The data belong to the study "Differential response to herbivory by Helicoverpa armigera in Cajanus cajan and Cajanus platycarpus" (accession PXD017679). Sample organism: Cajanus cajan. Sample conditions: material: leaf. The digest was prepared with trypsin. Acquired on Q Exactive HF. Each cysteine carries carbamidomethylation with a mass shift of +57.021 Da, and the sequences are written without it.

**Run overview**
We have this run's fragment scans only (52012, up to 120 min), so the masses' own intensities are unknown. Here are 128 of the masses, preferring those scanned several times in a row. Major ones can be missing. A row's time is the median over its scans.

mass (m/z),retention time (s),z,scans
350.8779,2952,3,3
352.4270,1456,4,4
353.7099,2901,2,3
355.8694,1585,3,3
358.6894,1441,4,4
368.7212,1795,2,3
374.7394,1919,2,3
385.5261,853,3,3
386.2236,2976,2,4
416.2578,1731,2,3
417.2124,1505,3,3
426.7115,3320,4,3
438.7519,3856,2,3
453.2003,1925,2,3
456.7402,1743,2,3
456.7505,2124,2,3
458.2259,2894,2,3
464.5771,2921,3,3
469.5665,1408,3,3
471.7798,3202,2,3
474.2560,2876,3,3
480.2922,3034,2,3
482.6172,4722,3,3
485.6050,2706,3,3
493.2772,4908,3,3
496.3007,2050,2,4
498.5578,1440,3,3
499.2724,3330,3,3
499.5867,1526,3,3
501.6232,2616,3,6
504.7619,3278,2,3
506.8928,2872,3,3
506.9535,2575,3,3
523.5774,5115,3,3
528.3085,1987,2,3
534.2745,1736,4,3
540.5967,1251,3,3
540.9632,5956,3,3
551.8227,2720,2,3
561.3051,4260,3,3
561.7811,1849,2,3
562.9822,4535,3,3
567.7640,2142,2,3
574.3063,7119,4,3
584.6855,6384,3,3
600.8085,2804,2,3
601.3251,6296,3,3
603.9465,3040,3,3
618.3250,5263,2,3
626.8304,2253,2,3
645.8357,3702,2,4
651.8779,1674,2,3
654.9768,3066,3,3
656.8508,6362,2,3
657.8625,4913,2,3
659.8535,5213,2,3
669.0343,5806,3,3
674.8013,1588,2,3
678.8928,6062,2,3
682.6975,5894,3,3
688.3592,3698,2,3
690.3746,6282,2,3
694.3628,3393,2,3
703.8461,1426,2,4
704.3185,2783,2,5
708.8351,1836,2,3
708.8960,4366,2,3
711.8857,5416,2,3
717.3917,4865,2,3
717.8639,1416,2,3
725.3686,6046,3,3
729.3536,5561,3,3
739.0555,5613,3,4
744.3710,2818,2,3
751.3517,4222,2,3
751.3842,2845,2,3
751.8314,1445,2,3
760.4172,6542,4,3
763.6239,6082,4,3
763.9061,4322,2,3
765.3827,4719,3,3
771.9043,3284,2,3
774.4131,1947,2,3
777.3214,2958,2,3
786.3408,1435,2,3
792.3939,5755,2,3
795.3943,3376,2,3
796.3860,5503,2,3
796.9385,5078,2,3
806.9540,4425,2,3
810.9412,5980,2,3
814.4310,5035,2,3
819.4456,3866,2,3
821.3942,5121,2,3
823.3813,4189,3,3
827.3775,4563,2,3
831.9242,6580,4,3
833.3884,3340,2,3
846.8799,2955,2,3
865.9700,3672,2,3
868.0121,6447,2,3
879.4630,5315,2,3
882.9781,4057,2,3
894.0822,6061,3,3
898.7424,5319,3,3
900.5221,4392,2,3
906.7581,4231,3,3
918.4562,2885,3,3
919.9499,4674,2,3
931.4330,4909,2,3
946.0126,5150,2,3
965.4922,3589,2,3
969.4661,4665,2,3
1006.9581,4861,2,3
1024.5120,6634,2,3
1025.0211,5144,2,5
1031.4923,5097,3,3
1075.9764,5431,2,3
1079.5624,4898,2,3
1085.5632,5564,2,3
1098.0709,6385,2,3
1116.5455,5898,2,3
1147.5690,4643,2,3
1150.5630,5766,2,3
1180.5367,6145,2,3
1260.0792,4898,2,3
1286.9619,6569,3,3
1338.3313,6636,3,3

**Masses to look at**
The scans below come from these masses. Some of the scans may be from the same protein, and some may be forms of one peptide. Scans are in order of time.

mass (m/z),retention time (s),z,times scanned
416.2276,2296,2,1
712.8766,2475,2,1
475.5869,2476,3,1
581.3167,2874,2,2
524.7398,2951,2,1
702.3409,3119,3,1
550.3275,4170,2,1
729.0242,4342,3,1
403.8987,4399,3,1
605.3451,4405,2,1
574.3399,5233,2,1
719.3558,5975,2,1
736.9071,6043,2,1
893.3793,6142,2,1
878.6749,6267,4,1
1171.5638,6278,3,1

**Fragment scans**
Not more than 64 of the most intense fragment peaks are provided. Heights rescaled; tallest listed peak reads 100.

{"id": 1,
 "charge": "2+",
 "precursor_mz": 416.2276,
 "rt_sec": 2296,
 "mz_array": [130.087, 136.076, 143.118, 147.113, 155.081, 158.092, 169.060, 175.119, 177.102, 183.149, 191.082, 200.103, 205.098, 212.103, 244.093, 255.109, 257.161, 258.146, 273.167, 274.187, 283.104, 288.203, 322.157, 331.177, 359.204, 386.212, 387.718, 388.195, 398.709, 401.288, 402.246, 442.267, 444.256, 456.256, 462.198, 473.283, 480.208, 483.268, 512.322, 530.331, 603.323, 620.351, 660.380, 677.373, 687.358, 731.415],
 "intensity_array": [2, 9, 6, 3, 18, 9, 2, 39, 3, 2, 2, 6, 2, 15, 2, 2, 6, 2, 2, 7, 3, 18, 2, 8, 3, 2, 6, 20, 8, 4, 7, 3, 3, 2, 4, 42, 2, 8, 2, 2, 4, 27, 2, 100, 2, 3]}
Likeliest peptide: GPM[Oxidation]KGGIR
Match probability: 70%
Lower-ranked matches: none
Annotation:
677.37 y6
175.12 y1
288.20 y2
155.08 b2
158.09 y1-NH3
402.25 y4
257.16 y5-NH3 2+
387.72 y7 2+

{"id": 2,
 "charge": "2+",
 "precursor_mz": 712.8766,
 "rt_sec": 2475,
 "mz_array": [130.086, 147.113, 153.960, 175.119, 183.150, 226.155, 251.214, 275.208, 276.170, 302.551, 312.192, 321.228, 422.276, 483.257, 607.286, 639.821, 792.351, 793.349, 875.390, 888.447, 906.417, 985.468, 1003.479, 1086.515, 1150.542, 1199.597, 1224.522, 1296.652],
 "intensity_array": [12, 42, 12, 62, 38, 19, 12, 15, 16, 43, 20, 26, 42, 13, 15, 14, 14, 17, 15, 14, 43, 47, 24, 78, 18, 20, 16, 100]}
Likeliest peptide: KPLTSTMEDFKK
Match probability: 99%
Lower-ranked matches: none
Annotation:
1296.65 y11
1086.52 y9
985.47 y8
422.28 y3
147.11 y1
321.23 b3-H2O
1003.48 b9
1199.60 y10
312.19 int. PLT
226.16 b2
1150.54 b10
276.17 int. FK
275.21 y2
888.45 b8
639.82 b11 2+
130.09 y1-NH3

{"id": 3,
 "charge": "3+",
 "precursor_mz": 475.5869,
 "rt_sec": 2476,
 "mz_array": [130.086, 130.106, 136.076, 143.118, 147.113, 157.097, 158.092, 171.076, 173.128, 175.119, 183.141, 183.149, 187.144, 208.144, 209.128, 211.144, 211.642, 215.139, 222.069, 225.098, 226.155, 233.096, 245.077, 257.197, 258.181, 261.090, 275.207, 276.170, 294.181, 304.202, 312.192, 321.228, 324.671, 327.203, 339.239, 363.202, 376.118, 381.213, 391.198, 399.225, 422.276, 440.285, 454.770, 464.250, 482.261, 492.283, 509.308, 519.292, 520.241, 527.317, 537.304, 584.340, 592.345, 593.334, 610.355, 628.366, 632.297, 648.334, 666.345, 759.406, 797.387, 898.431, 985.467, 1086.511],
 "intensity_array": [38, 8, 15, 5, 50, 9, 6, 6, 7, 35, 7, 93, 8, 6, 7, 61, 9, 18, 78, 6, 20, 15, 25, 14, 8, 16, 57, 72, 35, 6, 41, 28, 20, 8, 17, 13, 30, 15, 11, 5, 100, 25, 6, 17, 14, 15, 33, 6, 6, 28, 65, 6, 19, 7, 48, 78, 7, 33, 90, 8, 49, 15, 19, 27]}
Same neutral mass as scan 2, at another charge and at about the same time. The peaks in common include scan 2's b2, y1, y2, y3, y8 and y9.
Likeliest peptide: KPLTSTMEDFKK
Match probability: 99%
Lower-ranked matches: none
Annotation:
422.28 y3
183.15 int. PL-CO
666.35 y5
628.37 b6
276.17 int. FK
537.30 y4
211.14 int. PL
275.21 y2
147.11 y1
797.39 y6
610.36 b6-H2O
312.19 int. PLT
130.09 y1-NH3
294.18 int. PLT-H2O
509.31 b5-H2O
648.33 y5-H2O
376.12 int. MED
321.23 b3-H2O
527.32 b5
1086.51 y9
440.29 b4
245.08 int. ED
226.16 b2
324.67 y5-H2O 2+
985.47 y8
215.14 int. LT
339.24 b3
261.09 int. ME
898.43 y7
233.10 int. TM
257.20 y2-H2O
391.20 int. DFK
211.64 y3 2+
187.14 int. LT-CO
258.18 y2-NH3
759.41 b7
209.13 b2-NH3
520.24 int. EDFK
519.29 y4-H2O
208.14 b2-H2O
399.23 int. PLTS

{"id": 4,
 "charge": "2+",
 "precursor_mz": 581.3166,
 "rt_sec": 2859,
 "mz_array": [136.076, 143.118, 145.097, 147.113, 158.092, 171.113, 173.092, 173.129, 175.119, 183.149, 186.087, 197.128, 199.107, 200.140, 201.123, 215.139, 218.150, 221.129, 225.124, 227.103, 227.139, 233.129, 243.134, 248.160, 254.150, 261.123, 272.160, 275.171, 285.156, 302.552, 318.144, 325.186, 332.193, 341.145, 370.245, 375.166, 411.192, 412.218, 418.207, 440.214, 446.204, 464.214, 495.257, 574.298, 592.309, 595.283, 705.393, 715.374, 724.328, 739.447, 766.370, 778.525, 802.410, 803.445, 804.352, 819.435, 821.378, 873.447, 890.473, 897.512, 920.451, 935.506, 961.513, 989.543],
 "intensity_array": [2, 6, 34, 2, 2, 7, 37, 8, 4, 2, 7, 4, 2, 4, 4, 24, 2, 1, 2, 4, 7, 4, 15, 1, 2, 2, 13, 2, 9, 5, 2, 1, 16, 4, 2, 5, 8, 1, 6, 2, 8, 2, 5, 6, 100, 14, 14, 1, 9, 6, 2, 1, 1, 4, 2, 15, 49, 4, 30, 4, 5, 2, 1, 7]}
Likeliest peptide: TAVANIPYGGAK
Match probability: 99%
Lower-ranked matches: none
Annotation:
592.31 y6
173.09 b2
145.10 a2
890.47 y9
332.19 y4
819.44 y8
705.39 y7
272.16 b3
285.16 int. VAN
446.20 int. PYGGA
171.11 int. AV
989.54 y10
186.09 int. AN
143.12 int. AV-CO
375.17 int. PYGG
495.26 y5
201.12 y2-NH3
233.13 int. PY-CO
200.14 y2-H2O
873.45 y9-NH3
275.17 y3
147.11 y1
440.21 b5-NH3
254.15 b3-H2O
218.15 y2
318.14 int. PYG
136.08 immonium Y
158.09 int. AN-CO
261.12 int. PY
325.19 b4-H2O
802.41 y8-NH3
Probable second peptide in the scan: ELVPEYQER [z=2] - y1 175.12, b2 243.13, y4 595.28, y5 724.33, y6 821.38, y7 920.45

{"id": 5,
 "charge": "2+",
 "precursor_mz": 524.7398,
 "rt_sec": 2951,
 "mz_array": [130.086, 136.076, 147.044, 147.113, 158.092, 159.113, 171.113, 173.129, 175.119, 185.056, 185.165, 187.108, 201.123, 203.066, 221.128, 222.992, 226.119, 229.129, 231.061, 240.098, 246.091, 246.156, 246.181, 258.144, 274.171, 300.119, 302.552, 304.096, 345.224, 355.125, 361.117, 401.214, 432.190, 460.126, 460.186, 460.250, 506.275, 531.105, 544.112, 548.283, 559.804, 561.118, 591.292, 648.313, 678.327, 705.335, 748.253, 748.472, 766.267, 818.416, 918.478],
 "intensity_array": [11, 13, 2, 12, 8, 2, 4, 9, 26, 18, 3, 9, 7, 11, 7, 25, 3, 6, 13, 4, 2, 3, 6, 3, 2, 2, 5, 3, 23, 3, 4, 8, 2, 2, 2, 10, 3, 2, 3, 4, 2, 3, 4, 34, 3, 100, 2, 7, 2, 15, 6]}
Likeliest peptide: DDLGGMDVAR
Match probability: 99%
Lower-ranked matches: none
Annotation:
705.34 y7
648.31 y6
175.12 y1
345.22 y3
818.42 y8
231.06 b2
203.07 a2
460.25 y4
158.09 y1-NH3
229.13 y2-NH3
361.12 int. GGMD
591.29 y5
171.11 int. LG
304.10 int. GMD
246.16 y2
246.09 int. GGM

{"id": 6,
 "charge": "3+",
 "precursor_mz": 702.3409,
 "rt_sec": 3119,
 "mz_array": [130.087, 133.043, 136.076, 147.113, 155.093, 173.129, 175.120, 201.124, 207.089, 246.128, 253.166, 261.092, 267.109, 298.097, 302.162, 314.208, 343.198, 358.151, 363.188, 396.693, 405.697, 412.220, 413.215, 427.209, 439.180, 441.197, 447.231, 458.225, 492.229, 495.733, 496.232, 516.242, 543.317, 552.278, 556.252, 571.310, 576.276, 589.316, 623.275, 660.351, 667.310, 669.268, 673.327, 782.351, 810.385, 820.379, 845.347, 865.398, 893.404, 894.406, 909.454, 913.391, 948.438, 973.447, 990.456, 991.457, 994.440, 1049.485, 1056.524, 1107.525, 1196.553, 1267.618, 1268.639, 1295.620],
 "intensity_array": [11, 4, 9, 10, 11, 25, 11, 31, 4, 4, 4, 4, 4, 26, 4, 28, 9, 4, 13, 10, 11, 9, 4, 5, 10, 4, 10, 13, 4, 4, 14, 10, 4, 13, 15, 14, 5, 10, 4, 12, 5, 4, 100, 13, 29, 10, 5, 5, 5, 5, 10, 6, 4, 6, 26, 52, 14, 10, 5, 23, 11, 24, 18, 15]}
Likeliest peptide: LRDFGACQTFVHPESQGR
Match probability: 99%
Lower-ranked matches: none
Annotation:
673.33 y6
810.39 y7
1267.62 y11-H2O
1295.62 b11
660.35 b6
405.70 y7 2+
175.12 y1
1196.55 b10
909.45 y8
516.24 b9-H2O 2+
820.38 b7
447.23 y4
396.69 y7-H2O 2+
589.32 b5
1049.49 b9
576.28 y5
1056.52 y9
133.04 immonium C(cam)
948.44 b8
253.17 b2-NH3
Probable second peptide in the scan: HCIEELMESEK [z=2] - y1 147.11, b2 298.10, y3 363.19, y4 492.23, y5 623.28, b5 669.27, b6 782.35, y7 865.40, b7 913.39, y8 994.44, y9 1107.53

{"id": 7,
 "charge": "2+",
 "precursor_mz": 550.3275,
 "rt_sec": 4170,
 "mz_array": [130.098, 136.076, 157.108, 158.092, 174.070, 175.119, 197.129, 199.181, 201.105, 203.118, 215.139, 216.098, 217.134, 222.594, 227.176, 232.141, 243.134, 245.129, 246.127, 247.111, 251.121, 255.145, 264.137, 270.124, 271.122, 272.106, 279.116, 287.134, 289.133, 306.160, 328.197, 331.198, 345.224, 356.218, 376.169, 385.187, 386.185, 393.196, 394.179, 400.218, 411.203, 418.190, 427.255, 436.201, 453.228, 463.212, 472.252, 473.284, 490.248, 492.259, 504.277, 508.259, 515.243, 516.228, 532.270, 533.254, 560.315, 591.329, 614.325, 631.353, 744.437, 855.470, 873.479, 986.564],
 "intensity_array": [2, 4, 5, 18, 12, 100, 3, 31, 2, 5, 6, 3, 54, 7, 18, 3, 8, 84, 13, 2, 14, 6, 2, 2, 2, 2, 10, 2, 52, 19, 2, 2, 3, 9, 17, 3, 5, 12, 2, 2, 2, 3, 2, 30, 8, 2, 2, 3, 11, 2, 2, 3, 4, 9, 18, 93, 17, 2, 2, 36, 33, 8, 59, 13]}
Likeliest peptide: ILEIASQLGR
Match probability: 99%
Lower-ranked matches: none
Annotation:
175.12 y1
873.48 y8
631.35 y6
744.44 y7
199.18 a2
227.18 b2
158.09 y1-NH3
560.32 y5
986.56 y9
356.22 b3
855.47 y8-H2O
157.11 y1-H2O
232.14 y2
345.22 y3
473.28 y4
328.20 y3-NH3
400.22 int. IASQ
614.33 y6-NH3
427.26 int. LEIA
287.13 int. ASQ

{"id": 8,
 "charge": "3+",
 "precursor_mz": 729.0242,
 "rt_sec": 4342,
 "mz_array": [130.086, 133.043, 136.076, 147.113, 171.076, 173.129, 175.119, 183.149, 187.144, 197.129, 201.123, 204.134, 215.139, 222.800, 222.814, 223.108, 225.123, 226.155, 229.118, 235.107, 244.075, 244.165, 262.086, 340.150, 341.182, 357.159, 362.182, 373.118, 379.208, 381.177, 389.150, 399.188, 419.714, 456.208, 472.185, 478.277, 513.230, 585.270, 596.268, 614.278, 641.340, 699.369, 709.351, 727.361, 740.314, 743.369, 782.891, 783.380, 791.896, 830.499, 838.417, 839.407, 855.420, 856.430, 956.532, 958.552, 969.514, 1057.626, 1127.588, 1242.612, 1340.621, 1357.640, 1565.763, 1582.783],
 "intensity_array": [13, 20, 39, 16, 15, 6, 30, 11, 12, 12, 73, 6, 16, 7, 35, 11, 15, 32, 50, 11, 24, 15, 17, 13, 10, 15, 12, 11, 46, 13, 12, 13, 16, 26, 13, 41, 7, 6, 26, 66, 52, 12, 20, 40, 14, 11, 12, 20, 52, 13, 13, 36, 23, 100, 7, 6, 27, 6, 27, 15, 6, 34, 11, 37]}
Likeliest peptide: VECTIPKDDGTLQSYVGFR
Match probability: 99%
Lower-ranked matches: none
Annotation:
856.43 y7
201.12 a2
614.28 int. PKDDGT
641.34 y5
791.90 y14 2+
229.12 b2
379.21 y3
478.28 y4
136.08 immonium Y
1582.78 y14
839.41 y7-NH3
1357.64 y12
226.16 int. PK
175.12 y1
1127.59 y10
969.51 y8
456.21 int. PKDD
244.08 int. CT-H2O
133.04 immonium C(cam)
783.38 y14-NH3 2+
262.09 int. CT
215.14 int. TI
419.71 y7-H2O 2+
1242.61 y11
472.19 b4-H2O
838.42 y7-H2O
782.89 y14-H2O 2+
389.15 b3
197.13 int. TI-H2O
362.18 y3-NH3
187.14 int. TI-CO
743.37 y13 2+
1565.76 y14-NH3
341.18 int. PKD
513.23 int. PKDDG
1340.62 y12-NH3
585.27 b5-H2O

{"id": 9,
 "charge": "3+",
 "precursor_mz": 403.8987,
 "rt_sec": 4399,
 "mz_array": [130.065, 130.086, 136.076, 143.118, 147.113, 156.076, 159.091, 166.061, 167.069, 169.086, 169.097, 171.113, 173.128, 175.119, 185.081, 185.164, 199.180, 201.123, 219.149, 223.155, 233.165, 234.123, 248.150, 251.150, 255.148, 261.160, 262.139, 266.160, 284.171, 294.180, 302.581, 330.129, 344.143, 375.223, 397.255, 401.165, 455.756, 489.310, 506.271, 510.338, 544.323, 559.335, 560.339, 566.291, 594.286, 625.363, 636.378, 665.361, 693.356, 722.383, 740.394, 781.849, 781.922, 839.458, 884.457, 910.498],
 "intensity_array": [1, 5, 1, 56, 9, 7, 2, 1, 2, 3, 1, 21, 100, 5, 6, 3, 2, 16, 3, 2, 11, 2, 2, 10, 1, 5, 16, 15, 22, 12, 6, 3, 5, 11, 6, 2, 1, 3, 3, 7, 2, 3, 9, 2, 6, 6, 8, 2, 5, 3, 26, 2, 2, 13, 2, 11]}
Likeliest peptide: SLVAVDDLLHK
Match probability: 99%
Lower-ranked matches: none
Annotation:
173.13 a2
143.12 int. VA-CO
740.39 y6
284.17 y2
171.11 int. VA
201.12 b2
266.16 y2-H2O
839.46 y7
910.50 y8
251.15 int. LH
147.11 y1
510.34 y4
397.26 y3
625.36 y5
130.09 y1-NH3
344.14 int. DDL
722.38 y6-H2O
330.13 int. VDD
223.16 int. LH-CO
401.17 int. AVDD
455.76 y8 2+

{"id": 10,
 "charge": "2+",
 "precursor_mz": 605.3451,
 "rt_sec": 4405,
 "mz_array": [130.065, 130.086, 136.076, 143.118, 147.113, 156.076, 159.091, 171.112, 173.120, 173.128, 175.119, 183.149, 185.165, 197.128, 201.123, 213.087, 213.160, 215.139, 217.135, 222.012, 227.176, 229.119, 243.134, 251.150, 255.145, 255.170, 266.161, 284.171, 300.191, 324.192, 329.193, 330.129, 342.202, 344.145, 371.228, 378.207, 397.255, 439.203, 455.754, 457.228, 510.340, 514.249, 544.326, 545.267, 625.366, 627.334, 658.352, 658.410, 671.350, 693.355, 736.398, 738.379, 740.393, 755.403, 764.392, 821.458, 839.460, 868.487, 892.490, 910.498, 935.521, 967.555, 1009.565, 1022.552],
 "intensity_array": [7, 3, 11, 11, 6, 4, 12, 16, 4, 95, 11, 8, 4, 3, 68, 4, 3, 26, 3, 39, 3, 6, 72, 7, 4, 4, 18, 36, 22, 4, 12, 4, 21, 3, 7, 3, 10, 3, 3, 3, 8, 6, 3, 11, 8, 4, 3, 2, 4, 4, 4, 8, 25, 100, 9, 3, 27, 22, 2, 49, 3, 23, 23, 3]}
The same neutral mass as scan 9, at another charge and at about the same time. The peaks in common include that scan's y2, y3, y4, y5, y6, y7, y8 and y8 2+.
Likeliest peptide: SLVAVDDLLHK
Match probability: 99%
Lower-ranked matches: none
Annotation:
173.13 a2
201.12 b2
910.50 y8
284.17 y2
839.46 y7
740.39 y6
1009.57 y9
300.19 b3
342.20 int. DLL
266.16 y2-H2O
171.11 int. VA
143.12 int. VA-CO
397.26 y3
510.34 y4
625.37 y5
371.23 b4
251.15 int. LH
147.11 y1
229.12 int. DL
185.17 int. LV-CO
330.13 int. VDD
130.09 y1-NH3
213.16 int. LV
455.75 y8 2+
821.46 y7-H2O
457.23 int. DDLL
344.15 int. DDL
227.18 int. LL
892.49 y8-H2O

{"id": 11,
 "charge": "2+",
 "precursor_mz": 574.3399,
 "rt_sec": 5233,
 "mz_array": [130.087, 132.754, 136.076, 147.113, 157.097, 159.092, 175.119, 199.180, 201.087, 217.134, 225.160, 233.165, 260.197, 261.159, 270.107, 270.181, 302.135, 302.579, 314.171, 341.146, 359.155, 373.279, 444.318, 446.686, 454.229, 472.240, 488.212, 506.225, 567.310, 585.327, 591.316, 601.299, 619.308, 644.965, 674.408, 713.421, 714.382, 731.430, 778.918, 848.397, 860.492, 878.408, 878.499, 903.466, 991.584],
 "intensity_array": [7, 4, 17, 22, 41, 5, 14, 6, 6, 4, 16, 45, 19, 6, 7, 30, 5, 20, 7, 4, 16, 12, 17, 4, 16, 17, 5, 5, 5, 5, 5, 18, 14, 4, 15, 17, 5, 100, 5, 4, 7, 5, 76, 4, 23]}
Likeliest peptide: GVLFGTEALLK
Match probability: 99%
Lower-ranked matches: none
Annotation:
731.43 y7
878.50 y8
233.17 int. LF-CO
157.10 b2
270.18 b3
991.58 y9
147.11 y1
260.20 y2
713.42 y7-H2O
444.32 y4
359.16 int. GTEA
674.41 y6
373.28 y3
314.17 int. EAL
860.49 y8-H2O
130.09 y1-NH3
201.09 int. EA
261.16 int. LF
302.14 int. TEA

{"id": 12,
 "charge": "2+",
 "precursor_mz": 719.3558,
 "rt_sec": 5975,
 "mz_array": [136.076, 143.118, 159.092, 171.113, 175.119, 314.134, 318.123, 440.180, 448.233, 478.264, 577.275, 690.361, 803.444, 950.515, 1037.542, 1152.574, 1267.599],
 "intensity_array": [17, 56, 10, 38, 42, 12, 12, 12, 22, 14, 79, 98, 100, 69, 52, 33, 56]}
Likeliest peptide: GLDDSFLLELCR
Match probability: 99%
Lower-ranked matches: none
Annotation:
803.44 y6
690.36 y5
577.28 y4
950.52 y7
143.12 a2
1267.60 y10
1037.54 y8
175.12 y1
171.11 b2
1152.57 y9
448.23 y3
318.12 y2-NH3

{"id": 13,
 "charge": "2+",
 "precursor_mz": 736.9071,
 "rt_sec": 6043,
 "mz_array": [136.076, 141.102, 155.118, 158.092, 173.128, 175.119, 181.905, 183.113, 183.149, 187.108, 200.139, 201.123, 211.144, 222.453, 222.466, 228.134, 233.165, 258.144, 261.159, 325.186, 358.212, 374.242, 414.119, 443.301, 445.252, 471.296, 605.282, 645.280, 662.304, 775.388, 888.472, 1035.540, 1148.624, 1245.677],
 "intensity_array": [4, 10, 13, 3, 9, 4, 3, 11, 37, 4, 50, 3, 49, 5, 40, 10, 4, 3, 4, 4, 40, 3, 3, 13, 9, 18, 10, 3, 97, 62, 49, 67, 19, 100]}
Likeliest peptide: NIPLFLIGCGGVGR
Match probability: 99%
Lower-ranked matches: none
Annotation:
1245.68 y12
662.30 y7
1035.54 y10
775.39 y8
200.14 a2
888.47 y9
211.14 int. IP
358.21 int. PLF
183.15 int. IP-CO
1148.62 y11
471.30 int. IPLF
605.28 y6
228.13 b2
445.25 y5
233.17 int. LF-CO
325.19 b3
175.12 y1
261.16 int. LF
645.28 y7-NH3
374.24 int. LFL
158.09 y1-NH3

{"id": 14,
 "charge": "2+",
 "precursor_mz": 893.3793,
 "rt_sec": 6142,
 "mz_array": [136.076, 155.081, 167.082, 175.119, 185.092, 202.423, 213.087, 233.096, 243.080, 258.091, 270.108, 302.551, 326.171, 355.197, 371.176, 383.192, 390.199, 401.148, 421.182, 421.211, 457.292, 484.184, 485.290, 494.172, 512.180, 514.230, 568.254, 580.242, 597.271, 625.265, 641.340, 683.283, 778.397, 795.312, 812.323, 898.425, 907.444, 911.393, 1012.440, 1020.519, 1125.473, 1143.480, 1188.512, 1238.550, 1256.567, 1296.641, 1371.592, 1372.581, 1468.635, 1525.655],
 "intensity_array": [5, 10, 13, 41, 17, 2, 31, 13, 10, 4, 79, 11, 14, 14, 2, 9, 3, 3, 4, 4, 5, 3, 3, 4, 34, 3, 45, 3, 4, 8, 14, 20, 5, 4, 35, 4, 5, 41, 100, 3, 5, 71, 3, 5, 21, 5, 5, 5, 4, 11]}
Likeliest peptide: none found

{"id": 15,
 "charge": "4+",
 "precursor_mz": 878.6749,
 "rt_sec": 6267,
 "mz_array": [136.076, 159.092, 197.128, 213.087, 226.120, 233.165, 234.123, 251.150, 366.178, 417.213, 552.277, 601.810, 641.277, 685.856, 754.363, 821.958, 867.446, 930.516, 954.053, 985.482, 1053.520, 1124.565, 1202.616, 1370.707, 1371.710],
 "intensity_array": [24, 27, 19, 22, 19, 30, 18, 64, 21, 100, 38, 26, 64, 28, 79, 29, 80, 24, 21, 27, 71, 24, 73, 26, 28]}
Likeliest peptide: IHDLIGTHTDVPAPDMGTGPQTMAWILDEYSK at M+2
Match probability: 90%
Lower-ranked matches: none
Annotation:
867.45 y7
754.36 y6
1202.62 b11
1053.52 y8
251.15 b2
641.28 y5
552.28 b10 2+
685.86 b13 2+
1371.71 b13 isotope
159.09 immonium W
1370.71 b13
601.81 b11 2+
1124.57 y9
136.08 immonium Y
213.09 int. PD
366.18 b3
197.13 int. VP
226.12 int. PQ

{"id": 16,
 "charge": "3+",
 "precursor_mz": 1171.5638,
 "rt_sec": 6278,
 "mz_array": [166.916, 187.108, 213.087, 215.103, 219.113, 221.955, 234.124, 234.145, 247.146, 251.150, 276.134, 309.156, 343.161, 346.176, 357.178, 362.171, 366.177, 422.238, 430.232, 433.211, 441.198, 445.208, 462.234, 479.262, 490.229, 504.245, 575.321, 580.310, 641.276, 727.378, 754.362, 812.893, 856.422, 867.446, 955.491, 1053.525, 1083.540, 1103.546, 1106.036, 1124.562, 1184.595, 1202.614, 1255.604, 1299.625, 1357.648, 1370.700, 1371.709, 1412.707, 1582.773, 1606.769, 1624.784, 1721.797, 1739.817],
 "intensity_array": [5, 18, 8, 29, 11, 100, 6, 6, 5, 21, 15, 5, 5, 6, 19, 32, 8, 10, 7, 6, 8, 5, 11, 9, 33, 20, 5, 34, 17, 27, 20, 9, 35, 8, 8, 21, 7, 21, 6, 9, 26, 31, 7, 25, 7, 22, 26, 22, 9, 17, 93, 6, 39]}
Likeliest peptide: IHDLIGTHTDVPAPDMGTGPQTMAWILDEYSK at M+3
Match probability: 90%
Lower-ranked matches: none
Annotation:
1739.82 y15
1202.61 b11
1184.60 b11-H2O
1371.71 b13 isotope
1370.70 b13
1103.55 b10
251.15 b2
1053.53 y8
754.36 y6
641.28 y5
1124.56 y9
1582.77 b15
479.26 b4
867.45 y7
366.18 b3
1255.60 y10
234.15 y2

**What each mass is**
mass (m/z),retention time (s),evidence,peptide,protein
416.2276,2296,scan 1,GPM[Oxidation]KGGIR (uncertain),"Glutamate dehydrogenase (A0A151T9S6), if the peptide is right"
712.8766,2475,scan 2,KPLTSTMEDFKK,Homoserine dehydrogenase (A0A151TDL9)
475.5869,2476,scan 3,KPLTSTMEDFKK,Homoserine dehydrogenase (A0A151TDL9)
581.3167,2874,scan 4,TAVANIPYGGAK,Glutamate dehydrogenase (A0A151T9S6)
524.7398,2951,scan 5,DDLGGMDVAR,Homoserine dehydrogenase (A0A151TDL9)
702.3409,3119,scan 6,LRDFGACQTFVHPESQGR,Homoserine dehydrogenase (A0A151TDL9)
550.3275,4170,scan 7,ILEIASQLGR,Homoserine dehydrogenase (A0A151TDL9)
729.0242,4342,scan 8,VECTIPKDDGTLQSYVGFR,Glutamate dehydrogenase (A0A151T9S6)
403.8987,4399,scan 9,SLVAVDDLLHK,Homoserine dehydrogenase (A0A151TDL9)
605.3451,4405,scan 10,SLVAVDDLLHK,Homoserine dehydrogenase (A0A151TDL9)
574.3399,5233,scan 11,GVLFGTEALLK,a variant or close relative of Glutamate dehydrogenase (A0A151T9S6)
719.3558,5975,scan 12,GLDDSFLLELCR,Homoserine dehydrogenase (A0A151TDL9)
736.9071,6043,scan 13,NIPLFLIGCGGVGR,Homoserine dehydrogenase (A0A151TDL9)
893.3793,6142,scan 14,no label,-
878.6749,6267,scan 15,IHDLIGTHTDVPAPDMGTGPQTMAWILDEYSK at M+2,Glutamate dehydrogenase (A0A151T9S6)
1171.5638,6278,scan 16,IHDLIGTHTDVPAPDMGTGPQTMAWILDEYSK at M+3,Glutamate dehydrogenase (A0A151T9S6)

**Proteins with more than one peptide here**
- Scans 2, 3, 5, 6, 7, 9, 10, 12 and 13: 7 peptides of Homoserine dehydrogenase (KK1_011356, A0A151TDL9). These scans cover residues 3-16, 46-68, 79-106, 141-152 and 229-238 of its 385 residues.
- Scans 4, 8, 11, 15 and 16: 4 peptides of Glutamate dehydrogenase (KK1_018373, A0A151T9S6) or of its close relatives. Scan 1 may belong here too.